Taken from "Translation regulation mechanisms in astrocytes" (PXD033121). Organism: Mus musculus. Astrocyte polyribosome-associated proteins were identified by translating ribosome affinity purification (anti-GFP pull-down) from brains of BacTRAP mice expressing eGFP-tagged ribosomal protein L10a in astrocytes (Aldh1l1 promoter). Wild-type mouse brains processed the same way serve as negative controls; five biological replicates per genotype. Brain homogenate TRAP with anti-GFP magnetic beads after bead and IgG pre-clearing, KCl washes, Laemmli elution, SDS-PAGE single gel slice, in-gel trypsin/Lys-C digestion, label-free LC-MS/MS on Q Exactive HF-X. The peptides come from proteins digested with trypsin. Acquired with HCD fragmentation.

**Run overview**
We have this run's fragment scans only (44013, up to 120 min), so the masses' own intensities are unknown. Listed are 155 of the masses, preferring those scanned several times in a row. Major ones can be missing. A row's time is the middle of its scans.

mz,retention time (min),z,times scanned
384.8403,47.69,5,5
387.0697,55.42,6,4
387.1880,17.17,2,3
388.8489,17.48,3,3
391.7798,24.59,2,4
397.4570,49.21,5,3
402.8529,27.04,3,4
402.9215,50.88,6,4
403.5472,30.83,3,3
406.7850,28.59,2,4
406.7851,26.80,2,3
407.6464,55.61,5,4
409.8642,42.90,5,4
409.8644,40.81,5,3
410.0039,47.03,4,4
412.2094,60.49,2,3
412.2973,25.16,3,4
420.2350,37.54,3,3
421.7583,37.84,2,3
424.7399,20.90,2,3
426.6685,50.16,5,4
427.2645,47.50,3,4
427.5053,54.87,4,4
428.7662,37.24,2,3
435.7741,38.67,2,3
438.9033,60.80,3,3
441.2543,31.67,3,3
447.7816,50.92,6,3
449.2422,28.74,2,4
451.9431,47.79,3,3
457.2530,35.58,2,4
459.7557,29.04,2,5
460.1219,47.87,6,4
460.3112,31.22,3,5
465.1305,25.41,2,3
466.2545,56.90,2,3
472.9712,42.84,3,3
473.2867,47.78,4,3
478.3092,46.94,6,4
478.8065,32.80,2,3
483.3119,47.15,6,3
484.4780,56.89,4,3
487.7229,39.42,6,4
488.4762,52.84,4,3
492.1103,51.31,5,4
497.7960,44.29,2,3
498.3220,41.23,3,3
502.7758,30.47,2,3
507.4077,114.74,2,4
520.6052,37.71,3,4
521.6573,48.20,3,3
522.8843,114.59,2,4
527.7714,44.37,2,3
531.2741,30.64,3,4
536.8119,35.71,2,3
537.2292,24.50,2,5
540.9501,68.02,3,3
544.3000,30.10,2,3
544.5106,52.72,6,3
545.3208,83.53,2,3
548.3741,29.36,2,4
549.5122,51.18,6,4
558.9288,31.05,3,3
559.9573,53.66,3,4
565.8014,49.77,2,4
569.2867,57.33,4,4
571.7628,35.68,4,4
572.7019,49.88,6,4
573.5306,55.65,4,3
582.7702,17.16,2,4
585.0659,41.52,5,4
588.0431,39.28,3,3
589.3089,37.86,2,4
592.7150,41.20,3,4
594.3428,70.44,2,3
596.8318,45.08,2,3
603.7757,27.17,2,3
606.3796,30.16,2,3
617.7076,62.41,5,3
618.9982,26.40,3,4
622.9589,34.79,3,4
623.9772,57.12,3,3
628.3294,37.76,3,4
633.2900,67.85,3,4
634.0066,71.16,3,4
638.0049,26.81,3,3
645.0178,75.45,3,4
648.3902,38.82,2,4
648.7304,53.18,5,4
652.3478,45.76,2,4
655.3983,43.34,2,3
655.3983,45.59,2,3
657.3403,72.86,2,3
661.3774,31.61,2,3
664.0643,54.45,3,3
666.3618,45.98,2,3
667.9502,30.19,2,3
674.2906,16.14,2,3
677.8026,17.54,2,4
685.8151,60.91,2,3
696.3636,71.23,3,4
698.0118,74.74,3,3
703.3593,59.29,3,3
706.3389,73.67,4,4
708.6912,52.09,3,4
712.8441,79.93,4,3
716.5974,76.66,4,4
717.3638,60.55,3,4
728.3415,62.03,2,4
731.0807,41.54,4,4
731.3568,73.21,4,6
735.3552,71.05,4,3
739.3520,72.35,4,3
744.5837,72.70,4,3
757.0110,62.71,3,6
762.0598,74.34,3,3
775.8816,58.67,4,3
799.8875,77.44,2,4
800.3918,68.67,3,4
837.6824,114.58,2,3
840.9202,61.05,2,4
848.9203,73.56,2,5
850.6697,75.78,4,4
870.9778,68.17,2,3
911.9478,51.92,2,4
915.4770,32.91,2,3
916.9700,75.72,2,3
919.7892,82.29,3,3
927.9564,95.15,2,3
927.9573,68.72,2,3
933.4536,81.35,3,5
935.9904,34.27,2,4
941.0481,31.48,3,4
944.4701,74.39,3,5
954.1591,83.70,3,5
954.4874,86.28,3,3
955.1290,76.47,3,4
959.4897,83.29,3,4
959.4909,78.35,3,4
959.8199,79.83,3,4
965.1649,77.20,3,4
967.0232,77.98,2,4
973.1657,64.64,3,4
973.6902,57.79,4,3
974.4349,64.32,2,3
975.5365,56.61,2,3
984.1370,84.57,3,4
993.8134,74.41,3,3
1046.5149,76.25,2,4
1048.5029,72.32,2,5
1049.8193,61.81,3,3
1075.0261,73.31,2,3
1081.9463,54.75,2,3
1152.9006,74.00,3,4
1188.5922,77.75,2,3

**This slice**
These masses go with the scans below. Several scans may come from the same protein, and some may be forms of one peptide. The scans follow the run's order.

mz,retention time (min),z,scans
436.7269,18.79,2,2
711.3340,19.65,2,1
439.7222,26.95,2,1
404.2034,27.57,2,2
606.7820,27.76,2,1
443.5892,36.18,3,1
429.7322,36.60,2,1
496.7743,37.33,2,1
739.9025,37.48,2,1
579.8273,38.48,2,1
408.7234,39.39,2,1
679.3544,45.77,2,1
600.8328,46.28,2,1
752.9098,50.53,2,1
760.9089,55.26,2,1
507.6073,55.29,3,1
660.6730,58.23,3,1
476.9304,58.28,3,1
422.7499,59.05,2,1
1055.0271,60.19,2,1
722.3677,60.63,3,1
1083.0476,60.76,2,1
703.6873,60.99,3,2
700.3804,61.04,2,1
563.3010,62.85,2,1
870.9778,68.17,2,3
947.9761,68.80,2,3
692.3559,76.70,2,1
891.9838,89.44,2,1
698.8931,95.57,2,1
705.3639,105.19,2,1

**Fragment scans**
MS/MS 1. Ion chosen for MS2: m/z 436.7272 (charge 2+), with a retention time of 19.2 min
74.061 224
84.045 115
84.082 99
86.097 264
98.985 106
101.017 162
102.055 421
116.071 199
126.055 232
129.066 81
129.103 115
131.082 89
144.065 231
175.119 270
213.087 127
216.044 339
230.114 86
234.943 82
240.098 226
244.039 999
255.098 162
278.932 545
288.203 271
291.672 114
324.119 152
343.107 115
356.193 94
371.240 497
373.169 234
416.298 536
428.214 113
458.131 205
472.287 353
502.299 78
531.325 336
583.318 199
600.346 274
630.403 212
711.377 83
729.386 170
Assignment: [+42.0106]-TGTAPLDR - 75%; else KEDPLDR - 10%
Another sequence also explains some of the peaks.
From: Mitochondrial adenyl nucleotide antiporter SLC25A23 (Slc25a23, Q6GQS1) (or a close relative), if the peptide is right
Annotation, taking the likeliest candidate: y1 = 175.119, L/I immonium = 86.097, b4 = 373.169, b1 = 144.065, T immonium = 74.061, a1 = 116.071, b6 = 583.318, y7 = 729.386, precursor-NH3 2+ = 428.214, y7-H2O 2+ = 356.193, internal-GTA = 230.114, y7-H2O = 711.377

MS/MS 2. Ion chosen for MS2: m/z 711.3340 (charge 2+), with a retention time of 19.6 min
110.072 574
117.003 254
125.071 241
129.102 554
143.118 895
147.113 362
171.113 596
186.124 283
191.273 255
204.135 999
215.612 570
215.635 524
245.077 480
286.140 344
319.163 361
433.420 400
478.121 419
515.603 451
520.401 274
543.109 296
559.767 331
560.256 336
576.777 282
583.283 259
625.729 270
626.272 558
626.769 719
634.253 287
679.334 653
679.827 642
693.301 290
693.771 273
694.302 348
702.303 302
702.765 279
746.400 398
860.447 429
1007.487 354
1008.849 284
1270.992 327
Assignment: AVDEM[+15.9949]NGKELN[+0.9840]GK - 99%
From: Polyadenylate-binding protein 1 (Pabpc1, P29341)
Annotation: y2 = 204.135, a2 = 143.118, y11 2+ isotope = 626.769, precursor-CH4SO 2+ = 679.334, b2 = 171.113, y11 2+ = 626.272, y1-H2O = 129.102, y8 = 860.447, y7 = 746.400, y1 = 147.113, y3 = 319.163, y9 = 1007.487, b3 = 286.140, y10-NH3 2+ = 560.256, y10-H2O 2+ = 559.767, y2-H2O = 186.124

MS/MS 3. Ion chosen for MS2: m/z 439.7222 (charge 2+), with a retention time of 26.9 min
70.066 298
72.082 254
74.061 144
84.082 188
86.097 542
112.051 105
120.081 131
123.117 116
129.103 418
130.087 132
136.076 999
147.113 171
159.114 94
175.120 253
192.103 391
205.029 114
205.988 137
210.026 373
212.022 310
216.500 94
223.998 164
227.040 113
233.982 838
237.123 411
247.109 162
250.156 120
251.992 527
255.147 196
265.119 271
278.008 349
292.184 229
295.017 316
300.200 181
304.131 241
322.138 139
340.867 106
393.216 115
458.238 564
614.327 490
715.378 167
Assignment: TYGVDPAR - 85%
From: AADACL4 family member 2 (Aadacl4fm2, A2A752)
Annotation: Y immonium = 136.076, y4 = 458.238, y6 = 614.327, a2 = 237.123, P immonium = 70.066, b2 = 265.119, V immonium = 72.082, y1 = 175.120, b3-H2O = 304.131, b2-H2O = 247.109, a1 = 74.061, b3 = 322.138

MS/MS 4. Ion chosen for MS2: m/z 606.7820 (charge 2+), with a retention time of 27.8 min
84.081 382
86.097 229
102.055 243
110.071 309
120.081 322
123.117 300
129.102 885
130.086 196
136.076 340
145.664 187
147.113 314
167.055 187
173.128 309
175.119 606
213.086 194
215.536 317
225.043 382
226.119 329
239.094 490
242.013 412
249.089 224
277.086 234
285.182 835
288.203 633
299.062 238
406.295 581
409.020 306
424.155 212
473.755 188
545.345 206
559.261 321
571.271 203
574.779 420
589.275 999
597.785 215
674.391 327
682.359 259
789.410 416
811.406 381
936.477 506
Assignment: M[+15.9949]EFDEKELR - 99%
From: Dynamin-1 (Dnm1, P39053)
Annotation: y2 = 288.203, y1 = 175.119, y7 = 936.477, precursor-CH4SO 2+ = 574.779, y6 = 789.410, K-NH3 immonium = 84.081, F immonium = 120.081, E immonium = 102.055, b2 = 277.086, L/I immonium = 86.097, a2 = 249.089, b3 = 424.155, y4 = 545.345, b2-CH4SO = 213.086

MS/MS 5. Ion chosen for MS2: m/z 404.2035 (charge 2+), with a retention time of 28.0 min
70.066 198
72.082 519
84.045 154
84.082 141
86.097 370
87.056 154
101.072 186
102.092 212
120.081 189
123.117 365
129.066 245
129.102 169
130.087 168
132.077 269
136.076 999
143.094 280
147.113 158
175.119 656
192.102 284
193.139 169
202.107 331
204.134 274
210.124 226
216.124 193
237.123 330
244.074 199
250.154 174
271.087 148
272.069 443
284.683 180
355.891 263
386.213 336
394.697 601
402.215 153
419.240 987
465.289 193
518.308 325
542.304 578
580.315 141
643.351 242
Assignment: no reliable match

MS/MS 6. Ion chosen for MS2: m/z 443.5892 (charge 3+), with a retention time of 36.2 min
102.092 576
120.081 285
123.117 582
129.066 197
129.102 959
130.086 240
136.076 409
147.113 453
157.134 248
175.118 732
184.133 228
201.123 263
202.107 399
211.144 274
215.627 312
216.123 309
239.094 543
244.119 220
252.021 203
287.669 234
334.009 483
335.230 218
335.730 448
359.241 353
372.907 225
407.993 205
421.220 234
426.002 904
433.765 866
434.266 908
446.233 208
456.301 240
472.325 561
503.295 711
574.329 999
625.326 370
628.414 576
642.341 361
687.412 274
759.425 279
Assignment: not identified

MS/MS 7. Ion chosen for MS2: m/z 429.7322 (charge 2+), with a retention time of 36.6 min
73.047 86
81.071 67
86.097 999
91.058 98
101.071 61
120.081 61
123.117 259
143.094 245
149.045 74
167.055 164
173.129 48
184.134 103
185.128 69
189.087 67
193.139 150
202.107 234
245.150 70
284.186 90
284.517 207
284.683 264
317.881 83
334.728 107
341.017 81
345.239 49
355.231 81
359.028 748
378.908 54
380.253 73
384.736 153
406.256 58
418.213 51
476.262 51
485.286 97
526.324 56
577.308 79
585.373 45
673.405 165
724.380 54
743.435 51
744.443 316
Assignment: DATVPDLK - 60%
From: Iodotyrosine deiodinase 1 (Iyd, Q9DCX8), if the peptide is right
Annotation: L/I immonium = 86.097, y7 = 743.435

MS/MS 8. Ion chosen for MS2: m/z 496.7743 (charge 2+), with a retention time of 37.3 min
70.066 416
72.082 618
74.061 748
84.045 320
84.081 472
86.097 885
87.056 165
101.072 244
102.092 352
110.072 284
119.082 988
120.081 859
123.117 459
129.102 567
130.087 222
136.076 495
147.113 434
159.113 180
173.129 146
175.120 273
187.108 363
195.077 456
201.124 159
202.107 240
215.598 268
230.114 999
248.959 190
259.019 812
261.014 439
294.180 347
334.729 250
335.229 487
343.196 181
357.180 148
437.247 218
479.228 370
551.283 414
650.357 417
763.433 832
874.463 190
Assignment: TQLVEQFK - 99%
From: SLIT-ROBO Rho GTPase-activating protein 3 (Srgap3, Q812A2)
Annotation: b2 = 230.114, L/I immonium = 86.097, F immonium = 120.081, y6 = 763.433, a1 = 74.061, V immonium = 72.082, y1-H2O = 129.102, K-NH3 immonium = 84.081, y1 = 147.113, y5 = 650.357, y4 = 551.283, y2 = 294.180, E-H2O immonium = 84.045, Q immonium = 101.072, y1-NH3 = 130.087, y7-H2O 2+ = 437.247, y7-NH3 = 874.463, b3 = 343.196, internal-VEQ = 357.180

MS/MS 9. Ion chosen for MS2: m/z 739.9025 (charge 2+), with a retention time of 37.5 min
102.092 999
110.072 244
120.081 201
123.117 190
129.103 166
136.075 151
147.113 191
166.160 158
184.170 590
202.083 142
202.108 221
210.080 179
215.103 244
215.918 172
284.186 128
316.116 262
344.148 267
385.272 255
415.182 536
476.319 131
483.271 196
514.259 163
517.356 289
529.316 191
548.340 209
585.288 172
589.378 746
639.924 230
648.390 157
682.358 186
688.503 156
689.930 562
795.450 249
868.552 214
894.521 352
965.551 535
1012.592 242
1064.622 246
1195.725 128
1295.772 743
Assignment: VDEAVAVLQAHQAK - 99%
From: Polyadenylate-binding protein 1 (Pabpc1, P29341)
Annotation: b4 = 415.182, y9 = 965.551, y8 = 894.521, b3 = 344.148, internal-DEA = 316.116, y7 = 795.450, y10 = 1064.622, b2 = 215.103, H immonium = 110.072, y4 = 483.271, y1 = 147.113, y6 = 682.358, b6 = 585.288, y1-H2O = 129.103, b5 = 514.259

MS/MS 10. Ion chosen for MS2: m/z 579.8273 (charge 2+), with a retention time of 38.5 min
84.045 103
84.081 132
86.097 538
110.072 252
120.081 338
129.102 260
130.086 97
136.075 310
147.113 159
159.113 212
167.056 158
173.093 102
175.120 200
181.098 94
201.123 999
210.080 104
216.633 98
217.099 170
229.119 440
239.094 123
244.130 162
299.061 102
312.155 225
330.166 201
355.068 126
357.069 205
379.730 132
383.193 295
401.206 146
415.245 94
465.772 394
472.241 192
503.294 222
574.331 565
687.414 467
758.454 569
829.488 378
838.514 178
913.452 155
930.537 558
Assignment: DITAALAAERK - 99%
From: Dynamin-1 (Dnm1, P39053)
Annotation: a2 = 201.123, y7 = 758.454, y5 = 574.331, y9 = 930.537, L/I immonium = 86.097, y6 = 687.414, b2 = 229.119, y9 2+ = 465.772, y8 = 829.488, b4-H2O = 383.193, y1-H2O = 129.102, b3-H2O = 312.155, y4 = 503.294, b3 = 330.166, b5 = 472.241, internal-TAA = 244.130, y1 = 147.113, b4 = 401.206, y7 2+ = 379.730, K-NH3 immonium = 84.081, E-H2O immonium = 84.045, internal-TA = 173.093, y1-NH3 = 130.086, y8 2+ = 415.245

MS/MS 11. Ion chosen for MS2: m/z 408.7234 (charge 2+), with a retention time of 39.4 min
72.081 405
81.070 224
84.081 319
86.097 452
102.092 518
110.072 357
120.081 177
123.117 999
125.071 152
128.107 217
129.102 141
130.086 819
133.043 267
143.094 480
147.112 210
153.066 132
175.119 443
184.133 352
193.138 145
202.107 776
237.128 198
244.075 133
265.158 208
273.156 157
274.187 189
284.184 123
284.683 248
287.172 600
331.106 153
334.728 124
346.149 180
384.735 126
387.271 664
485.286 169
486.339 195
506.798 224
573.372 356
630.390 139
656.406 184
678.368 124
Assignment: [+26.0157]-C[+57.0215]GSVLVR - 85%
From: Small ribosomal subunit protein uS5 (Rps2, P25444)
Annotation: y3 = 387.271, L/I immonium = 86.097, y1 = 175.119, V immonium = 72.081, y5 = 573.372, C(cam) immonium = 133.043, y4 = 486.339, y2 = 274.187, b3 = 331.106, y6 = 630.390, b2 = 244.075

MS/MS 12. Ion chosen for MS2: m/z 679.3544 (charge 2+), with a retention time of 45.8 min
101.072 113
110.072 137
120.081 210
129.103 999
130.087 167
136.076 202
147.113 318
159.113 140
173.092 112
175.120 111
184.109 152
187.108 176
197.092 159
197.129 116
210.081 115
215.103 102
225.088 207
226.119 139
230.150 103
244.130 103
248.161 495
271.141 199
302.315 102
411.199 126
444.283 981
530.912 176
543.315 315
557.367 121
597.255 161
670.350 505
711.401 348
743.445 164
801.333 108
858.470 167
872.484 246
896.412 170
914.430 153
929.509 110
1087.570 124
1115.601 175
Assignment: [+42.0106]-AEDKEWIPVTK - 90%
From: Small ribosomal subunit protein uS5 (Rps2, P25444)
Annotation: y1-H2O = 129.103, y4 = 444.283, precursor-H2O 2+ = 670.350, y2 = 248.161, y1 = 147.113, y7 = 872.484, b2-H2O = 225.088, y9 = 1115.601, b7-H2O = 896.412, y1-NH3 = 130.087, y6 = 743.445, b5-H2O = 597.255, b7 = 914.430, y5 = 557.367, internal-PV = 197.129, b6 = 801.333, y2-H2O = 230.150, internal-DK = 244.130, a2 = 215.103

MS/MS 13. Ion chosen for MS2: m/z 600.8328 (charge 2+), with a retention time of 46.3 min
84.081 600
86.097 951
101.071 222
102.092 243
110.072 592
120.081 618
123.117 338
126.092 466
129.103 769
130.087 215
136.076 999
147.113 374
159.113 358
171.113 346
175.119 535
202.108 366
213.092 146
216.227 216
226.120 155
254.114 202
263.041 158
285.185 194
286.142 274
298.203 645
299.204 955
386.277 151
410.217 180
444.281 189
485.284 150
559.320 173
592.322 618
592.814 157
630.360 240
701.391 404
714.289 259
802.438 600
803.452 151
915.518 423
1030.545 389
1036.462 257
Assignment: [+42.0106]-KDITAALAAER - 90%
From: Dynamin-1 (Dnm1, P39053)
Annotation: L/I immonium = 86.097, precursor-NH3 2+ = 592.322, K-NH3 immonium = 84.081, y8 = 802.438, y1 = 175.119, y9 = 915.518, y7 = 701.391, y10 = 1030.545, b1 = 171.113, b2 = 286.142, y6 = 630.360, y5 = 559.320

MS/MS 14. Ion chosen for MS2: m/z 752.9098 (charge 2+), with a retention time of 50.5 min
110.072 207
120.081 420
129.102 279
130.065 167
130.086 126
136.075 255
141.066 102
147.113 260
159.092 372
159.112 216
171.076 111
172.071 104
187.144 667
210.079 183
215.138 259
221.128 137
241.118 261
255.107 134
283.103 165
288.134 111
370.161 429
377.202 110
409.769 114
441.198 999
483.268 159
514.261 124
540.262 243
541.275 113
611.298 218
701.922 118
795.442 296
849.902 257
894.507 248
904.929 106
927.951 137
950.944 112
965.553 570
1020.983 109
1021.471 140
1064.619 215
Compared with scan 9, this peptide measures about 26.01 Da heavier. The peaks in common include scan 9's y1, y4, y7, y8, y9 and y10. Moved by the same mass: that scan's b2 to 241.118, b3 to 370.161, b4 to 441.198, b5 to 540.262, b6 to 611.298.
Assignment: [+26.0157]-VDEAVAVLQAHQAK - 90%
From: Polyadenylate-binding protein 1 (Pabpc1, P29341)
Annotation: b4 = 441.198, y9 = 965.553, b3 = 370.161, y7 = 795.442, y1-H2O = 129.102, b2 = 241.118, y1 = 147.113, y8 = 894.507, b5 = 540.262, b6 = 611.298, y10 = 1064.619, H immonium = 110.072, y4 = 483.268, y1-NH3 = 130.086

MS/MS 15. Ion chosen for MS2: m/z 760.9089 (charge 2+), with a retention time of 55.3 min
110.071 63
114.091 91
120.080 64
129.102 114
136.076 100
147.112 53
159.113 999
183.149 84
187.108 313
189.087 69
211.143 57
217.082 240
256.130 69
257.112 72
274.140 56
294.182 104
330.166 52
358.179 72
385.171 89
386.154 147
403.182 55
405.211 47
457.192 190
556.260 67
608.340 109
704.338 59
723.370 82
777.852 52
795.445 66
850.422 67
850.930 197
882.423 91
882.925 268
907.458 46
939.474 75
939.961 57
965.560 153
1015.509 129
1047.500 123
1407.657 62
Assignment: [+42.0106]-VDEAVAVLQAHQAK - 40%
From: Polyadenylate-binding protein 1 (Pabpc1, P29341), if the peptide is right
Annotation: b4 = 457.192, b3 = 386.154, y1-H2O = 129.102, a1 = 114.091, b2 = 257.112, b5 = 556.260, y7 = 795.445, H immonium = 110.071, y1 = 147.112

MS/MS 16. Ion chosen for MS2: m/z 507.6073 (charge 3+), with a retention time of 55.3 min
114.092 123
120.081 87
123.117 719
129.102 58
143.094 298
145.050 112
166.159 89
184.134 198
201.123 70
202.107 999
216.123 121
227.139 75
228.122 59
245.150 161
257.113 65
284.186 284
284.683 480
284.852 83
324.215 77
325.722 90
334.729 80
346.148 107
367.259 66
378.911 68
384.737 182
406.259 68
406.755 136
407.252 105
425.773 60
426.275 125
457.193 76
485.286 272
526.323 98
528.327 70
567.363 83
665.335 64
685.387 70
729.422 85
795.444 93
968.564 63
Assignment: [+42.0106]-VDEAVAVLQAHQAK - 35%
From: Polyadenylate-binding protein 1 (Pabpc1, P29341), if the peptide is right
Annotation: a1 = 114.092, y7 = 795.444, b4 = 457.193, y2-NH3 = 201.123, b2 = 257.113, y6-NH3 = 665.335, y1-H2O = 129.102

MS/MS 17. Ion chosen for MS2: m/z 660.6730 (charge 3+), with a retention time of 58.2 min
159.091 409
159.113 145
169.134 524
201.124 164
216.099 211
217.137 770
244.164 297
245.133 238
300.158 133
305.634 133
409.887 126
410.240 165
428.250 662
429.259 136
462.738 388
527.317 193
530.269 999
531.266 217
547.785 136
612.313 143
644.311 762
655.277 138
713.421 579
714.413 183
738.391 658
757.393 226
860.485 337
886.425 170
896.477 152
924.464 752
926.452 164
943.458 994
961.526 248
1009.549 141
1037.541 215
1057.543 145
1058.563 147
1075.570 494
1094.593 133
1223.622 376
Assignment: RPGQGLEWIGEINPSNGR - 90%
From: IgG1 heavy chain VDJ region (Ighv1-62, X5J5R3)
Annotation: y5 = 530.269, y9 = 943.458, y6 = 644.311, b8 = 924.464, b7 = 738.391, W immonium = 159.091, b8 2+ = 462.738, b11 = 1223.622, y7 = 757.393, b9 = 1037.541, y8 = 886.425, a8 = 896.477, b11 2+ = 612.313, b10 2+ = 547.785, b10 = 1094.593, internal-GLE = 300.158

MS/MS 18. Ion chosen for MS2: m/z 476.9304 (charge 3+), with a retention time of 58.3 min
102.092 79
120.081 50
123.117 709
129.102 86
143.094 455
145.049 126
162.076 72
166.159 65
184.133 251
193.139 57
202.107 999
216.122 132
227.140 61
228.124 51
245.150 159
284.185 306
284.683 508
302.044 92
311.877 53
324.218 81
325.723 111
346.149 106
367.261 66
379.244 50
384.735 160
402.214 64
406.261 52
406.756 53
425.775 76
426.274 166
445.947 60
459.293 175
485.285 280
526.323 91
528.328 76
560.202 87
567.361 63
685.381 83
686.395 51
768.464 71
Assignment: [+42.0106]-VC[+57.0215]EEIAIIPSKK - 40%
From: Small ribosomal subunit protein eS17 (Rps17, P63276), if the peptide is right
Annotation: y4 = 459.293, b4 = 560.202, y1-H2O = 129.102

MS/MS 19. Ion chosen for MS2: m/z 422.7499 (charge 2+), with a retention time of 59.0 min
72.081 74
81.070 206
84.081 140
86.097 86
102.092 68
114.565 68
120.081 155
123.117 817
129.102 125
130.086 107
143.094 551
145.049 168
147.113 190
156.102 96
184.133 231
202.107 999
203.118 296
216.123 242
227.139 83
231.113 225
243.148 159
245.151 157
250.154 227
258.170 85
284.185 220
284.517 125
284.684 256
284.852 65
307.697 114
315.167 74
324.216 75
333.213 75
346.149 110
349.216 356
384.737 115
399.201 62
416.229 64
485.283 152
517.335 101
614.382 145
Assignment: [+26.0157]-FGPALSVK - 80%
From: Polyadenylate-binding protein 1 (Pabpc1, P29341), if the peptide is right
Annotation: a2 = 203.118, b2 = 231.113, y1 = 147.113, F immonium = 120.081, y6 = 614.382, K-NH3 immonium = 84.081, y1-H2O = 129.102, y6 2+ = 307.697, y1-NH3 = 130.086, y5 = 517.335, L/I immonium = 86.097, y3 = 333.213, V immonium = 72.081, b4 = 399.201

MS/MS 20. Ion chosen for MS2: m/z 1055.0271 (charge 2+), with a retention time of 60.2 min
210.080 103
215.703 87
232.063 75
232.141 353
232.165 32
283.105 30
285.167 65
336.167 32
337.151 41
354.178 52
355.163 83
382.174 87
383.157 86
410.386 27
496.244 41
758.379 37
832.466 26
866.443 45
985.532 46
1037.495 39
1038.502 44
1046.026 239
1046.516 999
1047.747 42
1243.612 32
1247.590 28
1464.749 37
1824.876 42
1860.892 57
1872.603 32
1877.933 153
Assignment: QRPGQGLEWIGEINPSN[+0.9840]GR - 55%
From: IgG1 heavy chain VDJ region (Ighv1-62, X5J5R3), if the peptide is right
Annotation: precursor-NH3 2+ = 1046.516, y2 = 232.141, precursor-H2O 2+ = 1046.026, b17 = 1877.933, b2 = 285.167, b17-NH3 = 1860.892, b8 = 866.443, y17 = 1824.876, y7 = 758.379, b13 = 1464.749, y11 = 1243.612

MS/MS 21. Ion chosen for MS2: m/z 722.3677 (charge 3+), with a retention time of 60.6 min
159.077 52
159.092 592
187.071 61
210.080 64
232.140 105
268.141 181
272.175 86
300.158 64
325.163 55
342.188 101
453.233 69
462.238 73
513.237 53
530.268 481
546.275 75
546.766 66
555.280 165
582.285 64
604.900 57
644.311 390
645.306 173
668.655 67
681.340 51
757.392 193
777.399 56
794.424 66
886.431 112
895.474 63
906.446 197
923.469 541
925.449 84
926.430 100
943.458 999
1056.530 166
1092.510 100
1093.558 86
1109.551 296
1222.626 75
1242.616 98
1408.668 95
Compared with scan 17, this peptide measures about 185.08 Da heavier. The peaks in common include scan 17's y5, y6, y7, y8 and y9. Moved by the same mass, divided by the ion's charge: that scan's b7 to 923.469 (b8 here), b8 to 1109.551 (b9 here), b8 2+ to 555.280 (b9 2+ here), b9 to 1222.626 (b10 here).
Assignment: [+57.0215]-QRPGQGLEWIGEINPSNGR - 65%
From: IgG1 heavy chain VDJ region (Ighv1-62, X5J5R3), if the peptide is right
Annotation: y9 = 943.458, W immonium = 159.092, b8 = 923.469, y5 = 530.268, y6 = 644.311, b9 = 1109.551, b8-NH3 = 906.446, y7 = 757.392, y10 = 1056.530, b9 2+ = 555.280, y8 = 886.431, y2 = 232.140, b2 = 342.188, y9-NH3 = 926.430, b9-NH3 = 1092.510, y11 = 1242.616, y9-H2O = 925.449, b9-H2O 2+ = 546.275, b10 = 1222.626, b8 2+ = 462.238, b8-H2O 2+ = 453.233, b7 = 794.424, b9-NH3 2+ = 546.766, internal-PGQGLE = 582.285, a8 = 895.474, internal-GE = 187.071, b7-NH3 = 777.399, b2-NH3 = 325.163, y5-NH3 = 513.237, internal-GE-CO = 159.077, b6 = 681.340

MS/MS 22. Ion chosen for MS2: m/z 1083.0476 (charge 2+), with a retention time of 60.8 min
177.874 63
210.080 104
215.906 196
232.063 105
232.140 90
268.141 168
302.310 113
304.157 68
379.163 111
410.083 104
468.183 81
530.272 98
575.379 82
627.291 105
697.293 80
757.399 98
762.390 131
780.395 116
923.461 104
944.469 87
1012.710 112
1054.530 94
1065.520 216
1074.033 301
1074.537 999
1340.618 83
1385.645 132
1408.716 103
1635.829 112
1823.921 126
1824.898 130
Assignment: [+57.0215]-QRPGQGLEWIGEINPSNGR - 20%; else QRPGQGLE[+57.0215]WIGEINPSNGR - 10%
Too few site-determining ions to place the modification firmly.
From: IgG1 heavy chain VDJ region (Ighv1-62, X5J5R3), if the peptide is right
Annotation, taking the likeliest candidate: precursor-NH3 2+ = 1074.537, precursor-H2O 2+ = 1074.033, y14-H2O 2+ = 762.390, y17 = 1823.921, b14 = 1635.829, y6-NH3 = 627.291, b8 = 923.461, b12 = 1408.716, y5 = 530.272, y7 = 757.399, y2 = 232.140

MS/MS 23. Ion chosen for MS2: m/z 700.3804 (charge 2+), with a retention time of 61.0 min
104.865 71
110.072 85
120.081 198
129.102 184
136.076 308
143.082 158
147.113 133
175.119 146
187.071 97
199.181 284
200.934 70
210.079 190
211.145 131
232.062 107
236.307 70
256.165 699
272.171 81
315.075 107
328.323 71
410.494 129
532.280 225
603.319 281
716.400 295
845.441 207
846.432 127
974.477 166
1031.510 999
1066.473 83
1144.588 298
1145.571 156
Assignment: AALLGEELASAAGAR - 99%
From: Calcium-binding and coiled-coil domain-containing protein 1 (Calcoco1, Q8CGU1)
Annotation: y11 = 1031.510, b3 = 256.165, y12 = 1144.588, y8 = 716.400, y7 = 603.319, y6 = 532.280, y9 = 845.441, y10 = 974.477, b2 = 143.082, y1 = 175.119, internal-GE = 187.071

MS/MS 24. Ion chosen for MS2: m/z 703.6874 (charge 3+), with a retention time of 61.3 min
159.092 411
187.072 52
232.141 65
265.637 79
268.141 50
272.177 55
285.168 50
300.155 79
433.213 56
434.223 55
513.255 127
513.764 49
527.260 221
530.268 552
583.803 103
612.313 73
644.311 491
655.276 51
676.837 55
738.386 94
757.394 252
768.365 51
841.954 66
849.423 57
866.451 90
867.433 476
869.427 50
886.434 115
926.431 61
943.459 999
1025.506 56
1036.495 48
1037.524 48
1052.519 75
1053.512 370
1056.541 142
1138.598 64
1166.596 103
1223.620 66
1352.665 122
Relative to scan 17, this peptide measures about 129.04 Da heavier. Recurring here: that scan's y5, y6, y7, y8 and y9. Moved by the same mass, divided by the ion's charge: that scan's b7 to 867.433 (b8 here), b8 to 1053.512 (b9 here), b8 2+ to 527.260 (b9 2+ here), b9 to 1166.596 (b10 here), b10 to 1223.620 (b11 here).
Assignment: QRPGQ[+0.9840]GLEWIGEINPSNGR - 90%
From: IgG1 heavy chain VDJ region (Ighv1-62, X5J5R3)
Annotation: y9 = 943.459, y5 = 530.268, y6 = 644.311, b8 = 867.433, W immonium = 159.092, b9 = 1053.512, y7 = 757.394, b9 2+ = 527.260, y10 = 1056.541, b12 = 1352.665, y8 = 886.434, b10 2+ = 583.803, b10 = 1166.596, b7 = 738.386, y5 2+ = 265.637, internal-Q[+0.9840]GL = 300.155, b11 2+ = 612.313, b11 = 1223.620, y2 = 232.141, a10 = 1138.598, y9-NH3 = 926.431, b8-H2O = 849.423, y4 = 433.213, b8 2+ = 434.223, b12 2+ = 676.837, internal-GQ[+0.9840] = 187.072, b2 = 285.168, b2-NH3 = 268.141, b9-NH3 = 1036.495

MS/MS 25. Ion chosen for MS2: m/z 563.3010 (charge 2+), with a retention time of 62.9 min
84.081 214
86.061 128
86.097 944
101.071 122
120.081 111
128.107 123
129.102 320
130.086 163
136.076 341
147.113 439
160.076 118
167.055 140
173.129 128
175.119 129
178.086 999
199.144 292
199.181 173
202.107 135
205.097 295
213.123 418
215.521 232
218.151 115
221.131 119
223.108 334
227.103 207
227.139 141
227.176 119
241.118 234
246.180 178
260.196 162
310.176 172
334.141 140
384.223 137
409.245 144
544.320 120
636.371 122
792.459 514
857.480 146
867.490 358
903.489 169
Assignment: [+42.0106]-YQGVNLYVK - 85%
From: Polyadenylate-binding protein 1 (Pabpc1, P29341) (or a close relative)
Annotation: a1 = 178.086, L/I immonium = 86.097, y7 = 792.459, y1 = 147.113, Y immonium = 136.076, y1-H2O = 129.102, K-NH3 immonium = 84.081, y2 = 246.180, y5-NH3 2+ = 310.176, y8-NH3 = 903.489, y1-NH3 = 130.086, y3 = 409.245, b2 = 334.141, internal-GVNL = 384.223, y5 = 636.371, Q immonium = 101.071

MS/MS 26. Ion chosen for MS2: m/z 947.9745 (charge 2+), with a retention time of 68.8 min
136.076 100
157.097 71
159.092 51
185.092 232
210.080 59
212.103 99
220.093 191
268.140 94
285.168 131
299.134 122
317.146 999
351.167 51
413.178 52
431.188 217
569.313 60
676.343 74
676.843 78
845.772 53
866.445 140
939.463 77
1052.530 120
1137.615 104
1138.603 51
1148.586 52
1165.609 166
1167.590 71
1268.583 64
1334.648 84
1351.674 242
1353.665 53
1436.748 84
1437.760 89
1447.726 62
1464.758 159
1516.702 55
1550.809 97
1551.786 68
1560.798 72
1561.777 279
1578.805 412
Assignment: QRPGQGLEWIGEINPSN - 99%
From: IgG1 heavy chain VDJ region (Ighv1-62, X5J5R3)
Annotation: y3 = 317.146, b14 = 1578.805, b14-NH3 = 1561.777, b12 = 1351.674, internal-PS = 185.092, y4 = 431.188, y2 = 220.093, b10 = 1165.609, b13 = 1464.758, b8 = 866.445, b2 = 285.168, y3-H2O = 299.134, b9 = 1052.530, a10 = 1137.615, internal-NP = 212.103, a14 = 1550.809, b2-NH3 = 268.140, b12-NH3 = 1334.648, b12 2+ isotope = 676.843, precursor-NH3 2+ = 939.463, b12 2+ = 676.343, b14-H2O = 1560.798, internal-PS-CO = 157.097, b13-NH3 = 1447.726, b10-NH3 = 1148.586, y4-H2O = 413.178, W immonium = 159.092

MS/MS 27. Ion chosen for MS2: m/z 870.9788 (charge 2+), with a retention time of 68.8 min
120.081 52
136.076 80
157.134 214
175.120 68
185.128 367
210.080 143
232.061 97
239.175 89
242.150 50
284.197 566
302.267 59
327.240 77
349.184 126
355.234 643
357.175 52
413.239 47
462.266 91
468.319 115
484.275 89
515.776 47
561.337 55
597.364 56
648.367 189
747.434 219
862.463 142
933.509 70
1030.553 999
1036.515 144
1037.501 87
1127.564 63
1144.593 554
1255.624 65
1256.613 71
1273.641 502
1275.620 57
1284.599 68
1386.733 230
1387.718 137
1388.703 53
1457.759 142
Assignment: AIVAIENPADVSVISSR - 99%
From: Small ribosomal subunit protein uS2 (Rpsa, P14206)
Annotation: y10 = 1030.553, b4 = 355.234, b3 = 284.197, y11 = 1144.593, y12 = 1273.641, b2 = 185.128, y13 = 1386.733, y7 = 747.434, a2 = 157.134, y6 = 648.367, y8 = 862.463, y14 = 1457.759, y3 = 349.184, b5 = 468.319, y4 = 462.266, a4 = 327.240, y12-NH3 = 1256.613, y9 = 933.509, y1 = 175.120, y12-H2O = 1255.624, y11-NH3 = 1127.564, b6 = 597.364, y5 = 561.337, internal-IEN = 357.175, internal-VAIE = 413.239, y10 2+ = 515.776

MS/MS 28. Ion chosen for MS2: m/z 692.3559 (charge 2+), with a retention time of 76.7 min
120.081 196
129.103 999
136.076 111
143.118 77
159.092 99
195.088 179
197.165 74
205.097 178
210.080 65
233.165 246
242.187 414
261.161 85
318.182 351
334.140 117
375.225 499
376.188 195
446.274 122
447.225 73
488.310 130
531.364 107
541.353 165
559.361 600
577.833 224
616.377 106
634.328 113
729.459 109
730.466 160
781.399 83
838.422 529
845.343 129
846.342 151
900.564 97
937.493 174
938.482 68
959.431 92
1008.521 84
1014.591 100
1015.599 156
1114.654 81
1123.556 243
Assignment: IFDAVGFTFPNR - 99%
From: Neurochondrin (Ncdn, Q9Z0E0)
Annotation: y7 = 838.422, a2 = 233.165, y10 = 1123.556, F immonium = 120.081, b3 = 376.188, y8 = 937.493, internal-FDA = 334.140, y5 = 634.328, b2 = 261.161, y9 = 1008.521, y6 = 781.399, b4 = 447.225
Probable second peptide in the scan: GHYTEGAELVDAVLDVVRK, 3+, precursor 691.03. Ions: b2 = 195.088, y5 = 616.377, y6 = 729.459, b8 = 845.343, y9 = 1014.591

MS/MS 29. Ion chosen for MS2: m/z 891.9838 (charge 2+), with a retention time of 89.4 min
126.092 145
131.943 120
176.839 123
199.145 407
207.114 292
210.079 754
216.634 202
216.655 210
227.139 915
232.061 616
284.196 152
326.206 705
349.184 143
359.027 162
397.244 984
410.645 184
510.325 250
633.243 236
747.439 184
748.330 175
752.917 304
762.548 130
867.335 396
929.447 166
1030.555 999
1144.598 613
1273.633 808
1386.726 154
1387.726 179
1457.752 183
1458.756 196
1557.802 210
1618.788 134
Against scan 27, the neutral mass is about 42.01 Da heavier. The peaks in common include that scan's y3, y7, y10, y11, y12, y13 and y14. Moved by the same mass: scan 27's b2 to 227.139, b3 to 326.206, b4 to 397.244, b5 to 510.325.
Assignment: [+42.0106]-AIVAIENPADVSVISSR - 85%
From: Small ribosomal subunit protein uS2 (Rpsa, P14206)
Annotation: y10 = 1030.555, b4 = 397.244, b2 = 227.139, y12 = 1273.633, b3 = 326.206, y11 = 1144.598, a2 = 199.145, b5 = 510.325, y14 isotope = 1458.756, y7 = 747.439, y14 = 1457.752, y13 isotope = 1387.726, y13 = 1386.726, internal-IVA = 284.196, y3 = 349.184

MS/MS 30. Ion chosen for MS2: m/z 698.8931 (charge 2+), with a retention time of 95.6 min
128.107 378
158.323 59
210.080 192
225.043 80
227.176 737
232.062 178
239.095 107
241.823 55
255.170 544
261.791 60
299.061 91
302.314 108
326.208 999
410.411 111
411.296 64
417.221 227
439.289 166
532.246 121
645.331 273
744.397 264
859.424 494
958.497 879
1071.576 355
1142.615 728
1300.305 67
Assignment: [+42.0106]-LVAIVDVIDQNR - 80%
From: Large ribosomal subunit protein eL14 (Rpl14, Q9CR57), if the peptide is right
Annotation: b3 = 326.208, y8 = 958.497, a2 = 227.176, y10 = 1142.615, b2 = 255.170, y7 = 859.424, a1 = 128.107, y9 = 1071.576, y5 = 645.331, y6 = 744.397, y3 = 417.221, b4 = 439.289, y4 = 532.246, a4 = 411.296

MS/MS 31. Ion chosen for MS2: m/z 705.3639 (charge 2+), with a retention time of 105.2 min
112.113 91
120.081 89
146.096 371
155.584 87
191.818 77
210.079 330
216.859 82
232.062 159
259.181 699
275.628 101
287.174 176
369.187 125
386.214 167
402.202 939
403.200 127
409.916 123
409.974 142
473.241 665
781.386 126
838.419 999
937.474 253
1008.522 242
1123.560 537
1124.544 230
Against scan 28, this peptide measures about 26.02 Da heavier. Shared peaks include that scan's y7, y9 and y10. Shifted by that mass: that scan's b2 to 287.174, b3 to 402.202, b4 to 473.241.
Assignment: [+26.0157]-IFDAVGFTFPNR - 85%
From: Neurochondrin (Ncdn, Q9Z0E0)
Annotation: y7 = 838.419, b3 = 402.202, a2 = 259.181, b4 = 473.241, y10 = 1123.560, y9 = 1008.522, b2 = 287.174, y3 = 386.214, y3-NH3 = 369.187, a1 = 112.113, F immonium = 120.081

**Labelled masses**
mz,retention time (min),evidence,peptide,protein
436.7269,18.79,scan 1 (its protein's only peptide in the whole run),[+42.0106]-TGTAPLDR (uncertain),"Slc25a23 (or a close relative), if the peptide is right (rests on one peptide)"
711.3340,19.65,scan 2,AVDEM[+15.9949]NGKELN[+0.9840]GK,Pabpc1
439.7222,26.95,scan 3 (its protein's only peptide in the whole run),TYGVDPAR,Aadacl4fm2 (rests on one peptide)
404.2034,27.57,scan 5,unlabelled,-
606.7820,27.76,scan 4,M[+15.9949]EFDEKELR,Dnm1
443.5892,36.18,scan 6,unlabelled,-
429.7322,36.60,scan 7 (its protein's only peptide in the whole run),DATVPDLK (uncertain),"Iyd, if the peptide is right (rests on one peptide)"
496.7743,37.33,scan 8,TQLVEQFK,Srgap3
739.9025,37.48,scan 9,VDEAVAVLQAHQAK,Pabpc1
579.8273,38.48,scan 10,DITAALAAERK,Dnm1
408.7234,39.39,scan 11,[+26.0157]-C[+57.0215]GSVLVR,Rps2
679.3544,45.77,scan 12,[+42.0106]-AEDKEWIPVTK,Rps2
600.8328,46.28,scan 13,[+42.0106]-KDITAALAAER,Dnm1
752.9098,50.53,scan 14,[+26.0157]-VDEAVAVLQAHQAK,Pabpc1
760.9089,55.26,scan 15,[+42.0106]-VDEAVAVLQAHQAK (only a guess),"Pabpc1, if the peptide is right"
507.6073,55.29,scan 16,[+42.0106]-VDEAVAVLQAHQAK (only a guess),"Pabpc1, if the peptide is right"
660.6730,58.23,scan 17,RPGQGLEWIGEINPSNGR,Ighv1-62
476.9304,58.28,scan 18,[+42.0106]-VC[+57.0215]EEIAIIPSKK (only a guess),"Rps17, if the peptide is right"
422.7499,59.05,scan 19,[+26.0157]-FGPALSVK (uncertain),"Pabpc1, if the peptide is right"
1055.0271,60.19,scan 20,QRPGQGLEWIGEINPSN[+0.9840]GR (uncertain),"Ighv1-62, if the peptide is right"
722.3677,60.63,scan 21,[+57.0215]-QRPGQGLEWIGEINPSNGR (uncertain),"Ighv1-62, if the peptide is right"
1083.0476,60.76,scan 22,[+57.0215]-QRPGQGLEWIGEINPSNGR (only a guess),"Ighv1-62, if the peptide is right"
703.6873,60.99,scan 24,QRPGQ[+0.9840]GLEWIGEINPSNGR,Ighv1-62
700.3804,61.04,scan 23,AALLGEELASAAGAR,Calcoco1
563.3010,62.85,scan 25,[+42.0106]-YQGVNLYVK,Pabpc1 (or a close relative)
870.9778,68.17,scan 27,AIVAIENPADVSVISSR,Rpsa
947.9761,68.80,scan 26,QRPGQGLEWIGEINPSN,Ighv1-62
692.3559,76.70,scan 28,IFDAVGFTFPNR,Ncdn
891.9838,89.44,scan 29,[+42.0106]-AIVAIENPADVSVISSR,Rpsa
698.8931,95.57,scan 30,[+42.0106]-LVAIVDVIDQNR (uncertain),"Rpl14, if the peptide is right"
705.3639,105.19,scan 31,[+26.0157]-IFDAVGFTFPNR,Ncdn

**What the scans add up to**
- Scans 2, 9, 14 and 25: 3 peptides of Polyadenylate-binding protein 1 (Pabpc1, P29341). These scans cover residues 247-259, 291-299 and 607-620 of its 636 residues. 1 of the peptides could also come from a close relative. Scans 15, 16 and 19 may belong here too.
- Scans 4, 10 and 13: 3 peptides of Dynamin-1 (Dnm1, P39053). These scans cover residues 246-257 and 377-385 of its 867 residues.
- Scans 11 and 12: 2 peptides of Small ribosomal subunit protein uS5 (Rps2, P25444). These scans cover residues 55-65 and 188-194 of its 293 residues.
- Scans 17, 24 and 26: 3 peptides of IgG1 heavy chain VDJ region (Ighv1-62, X5J5R3). These scans cover residues 31-49 of its 115 residues. Scans 20, 21 and 22 may belong here too.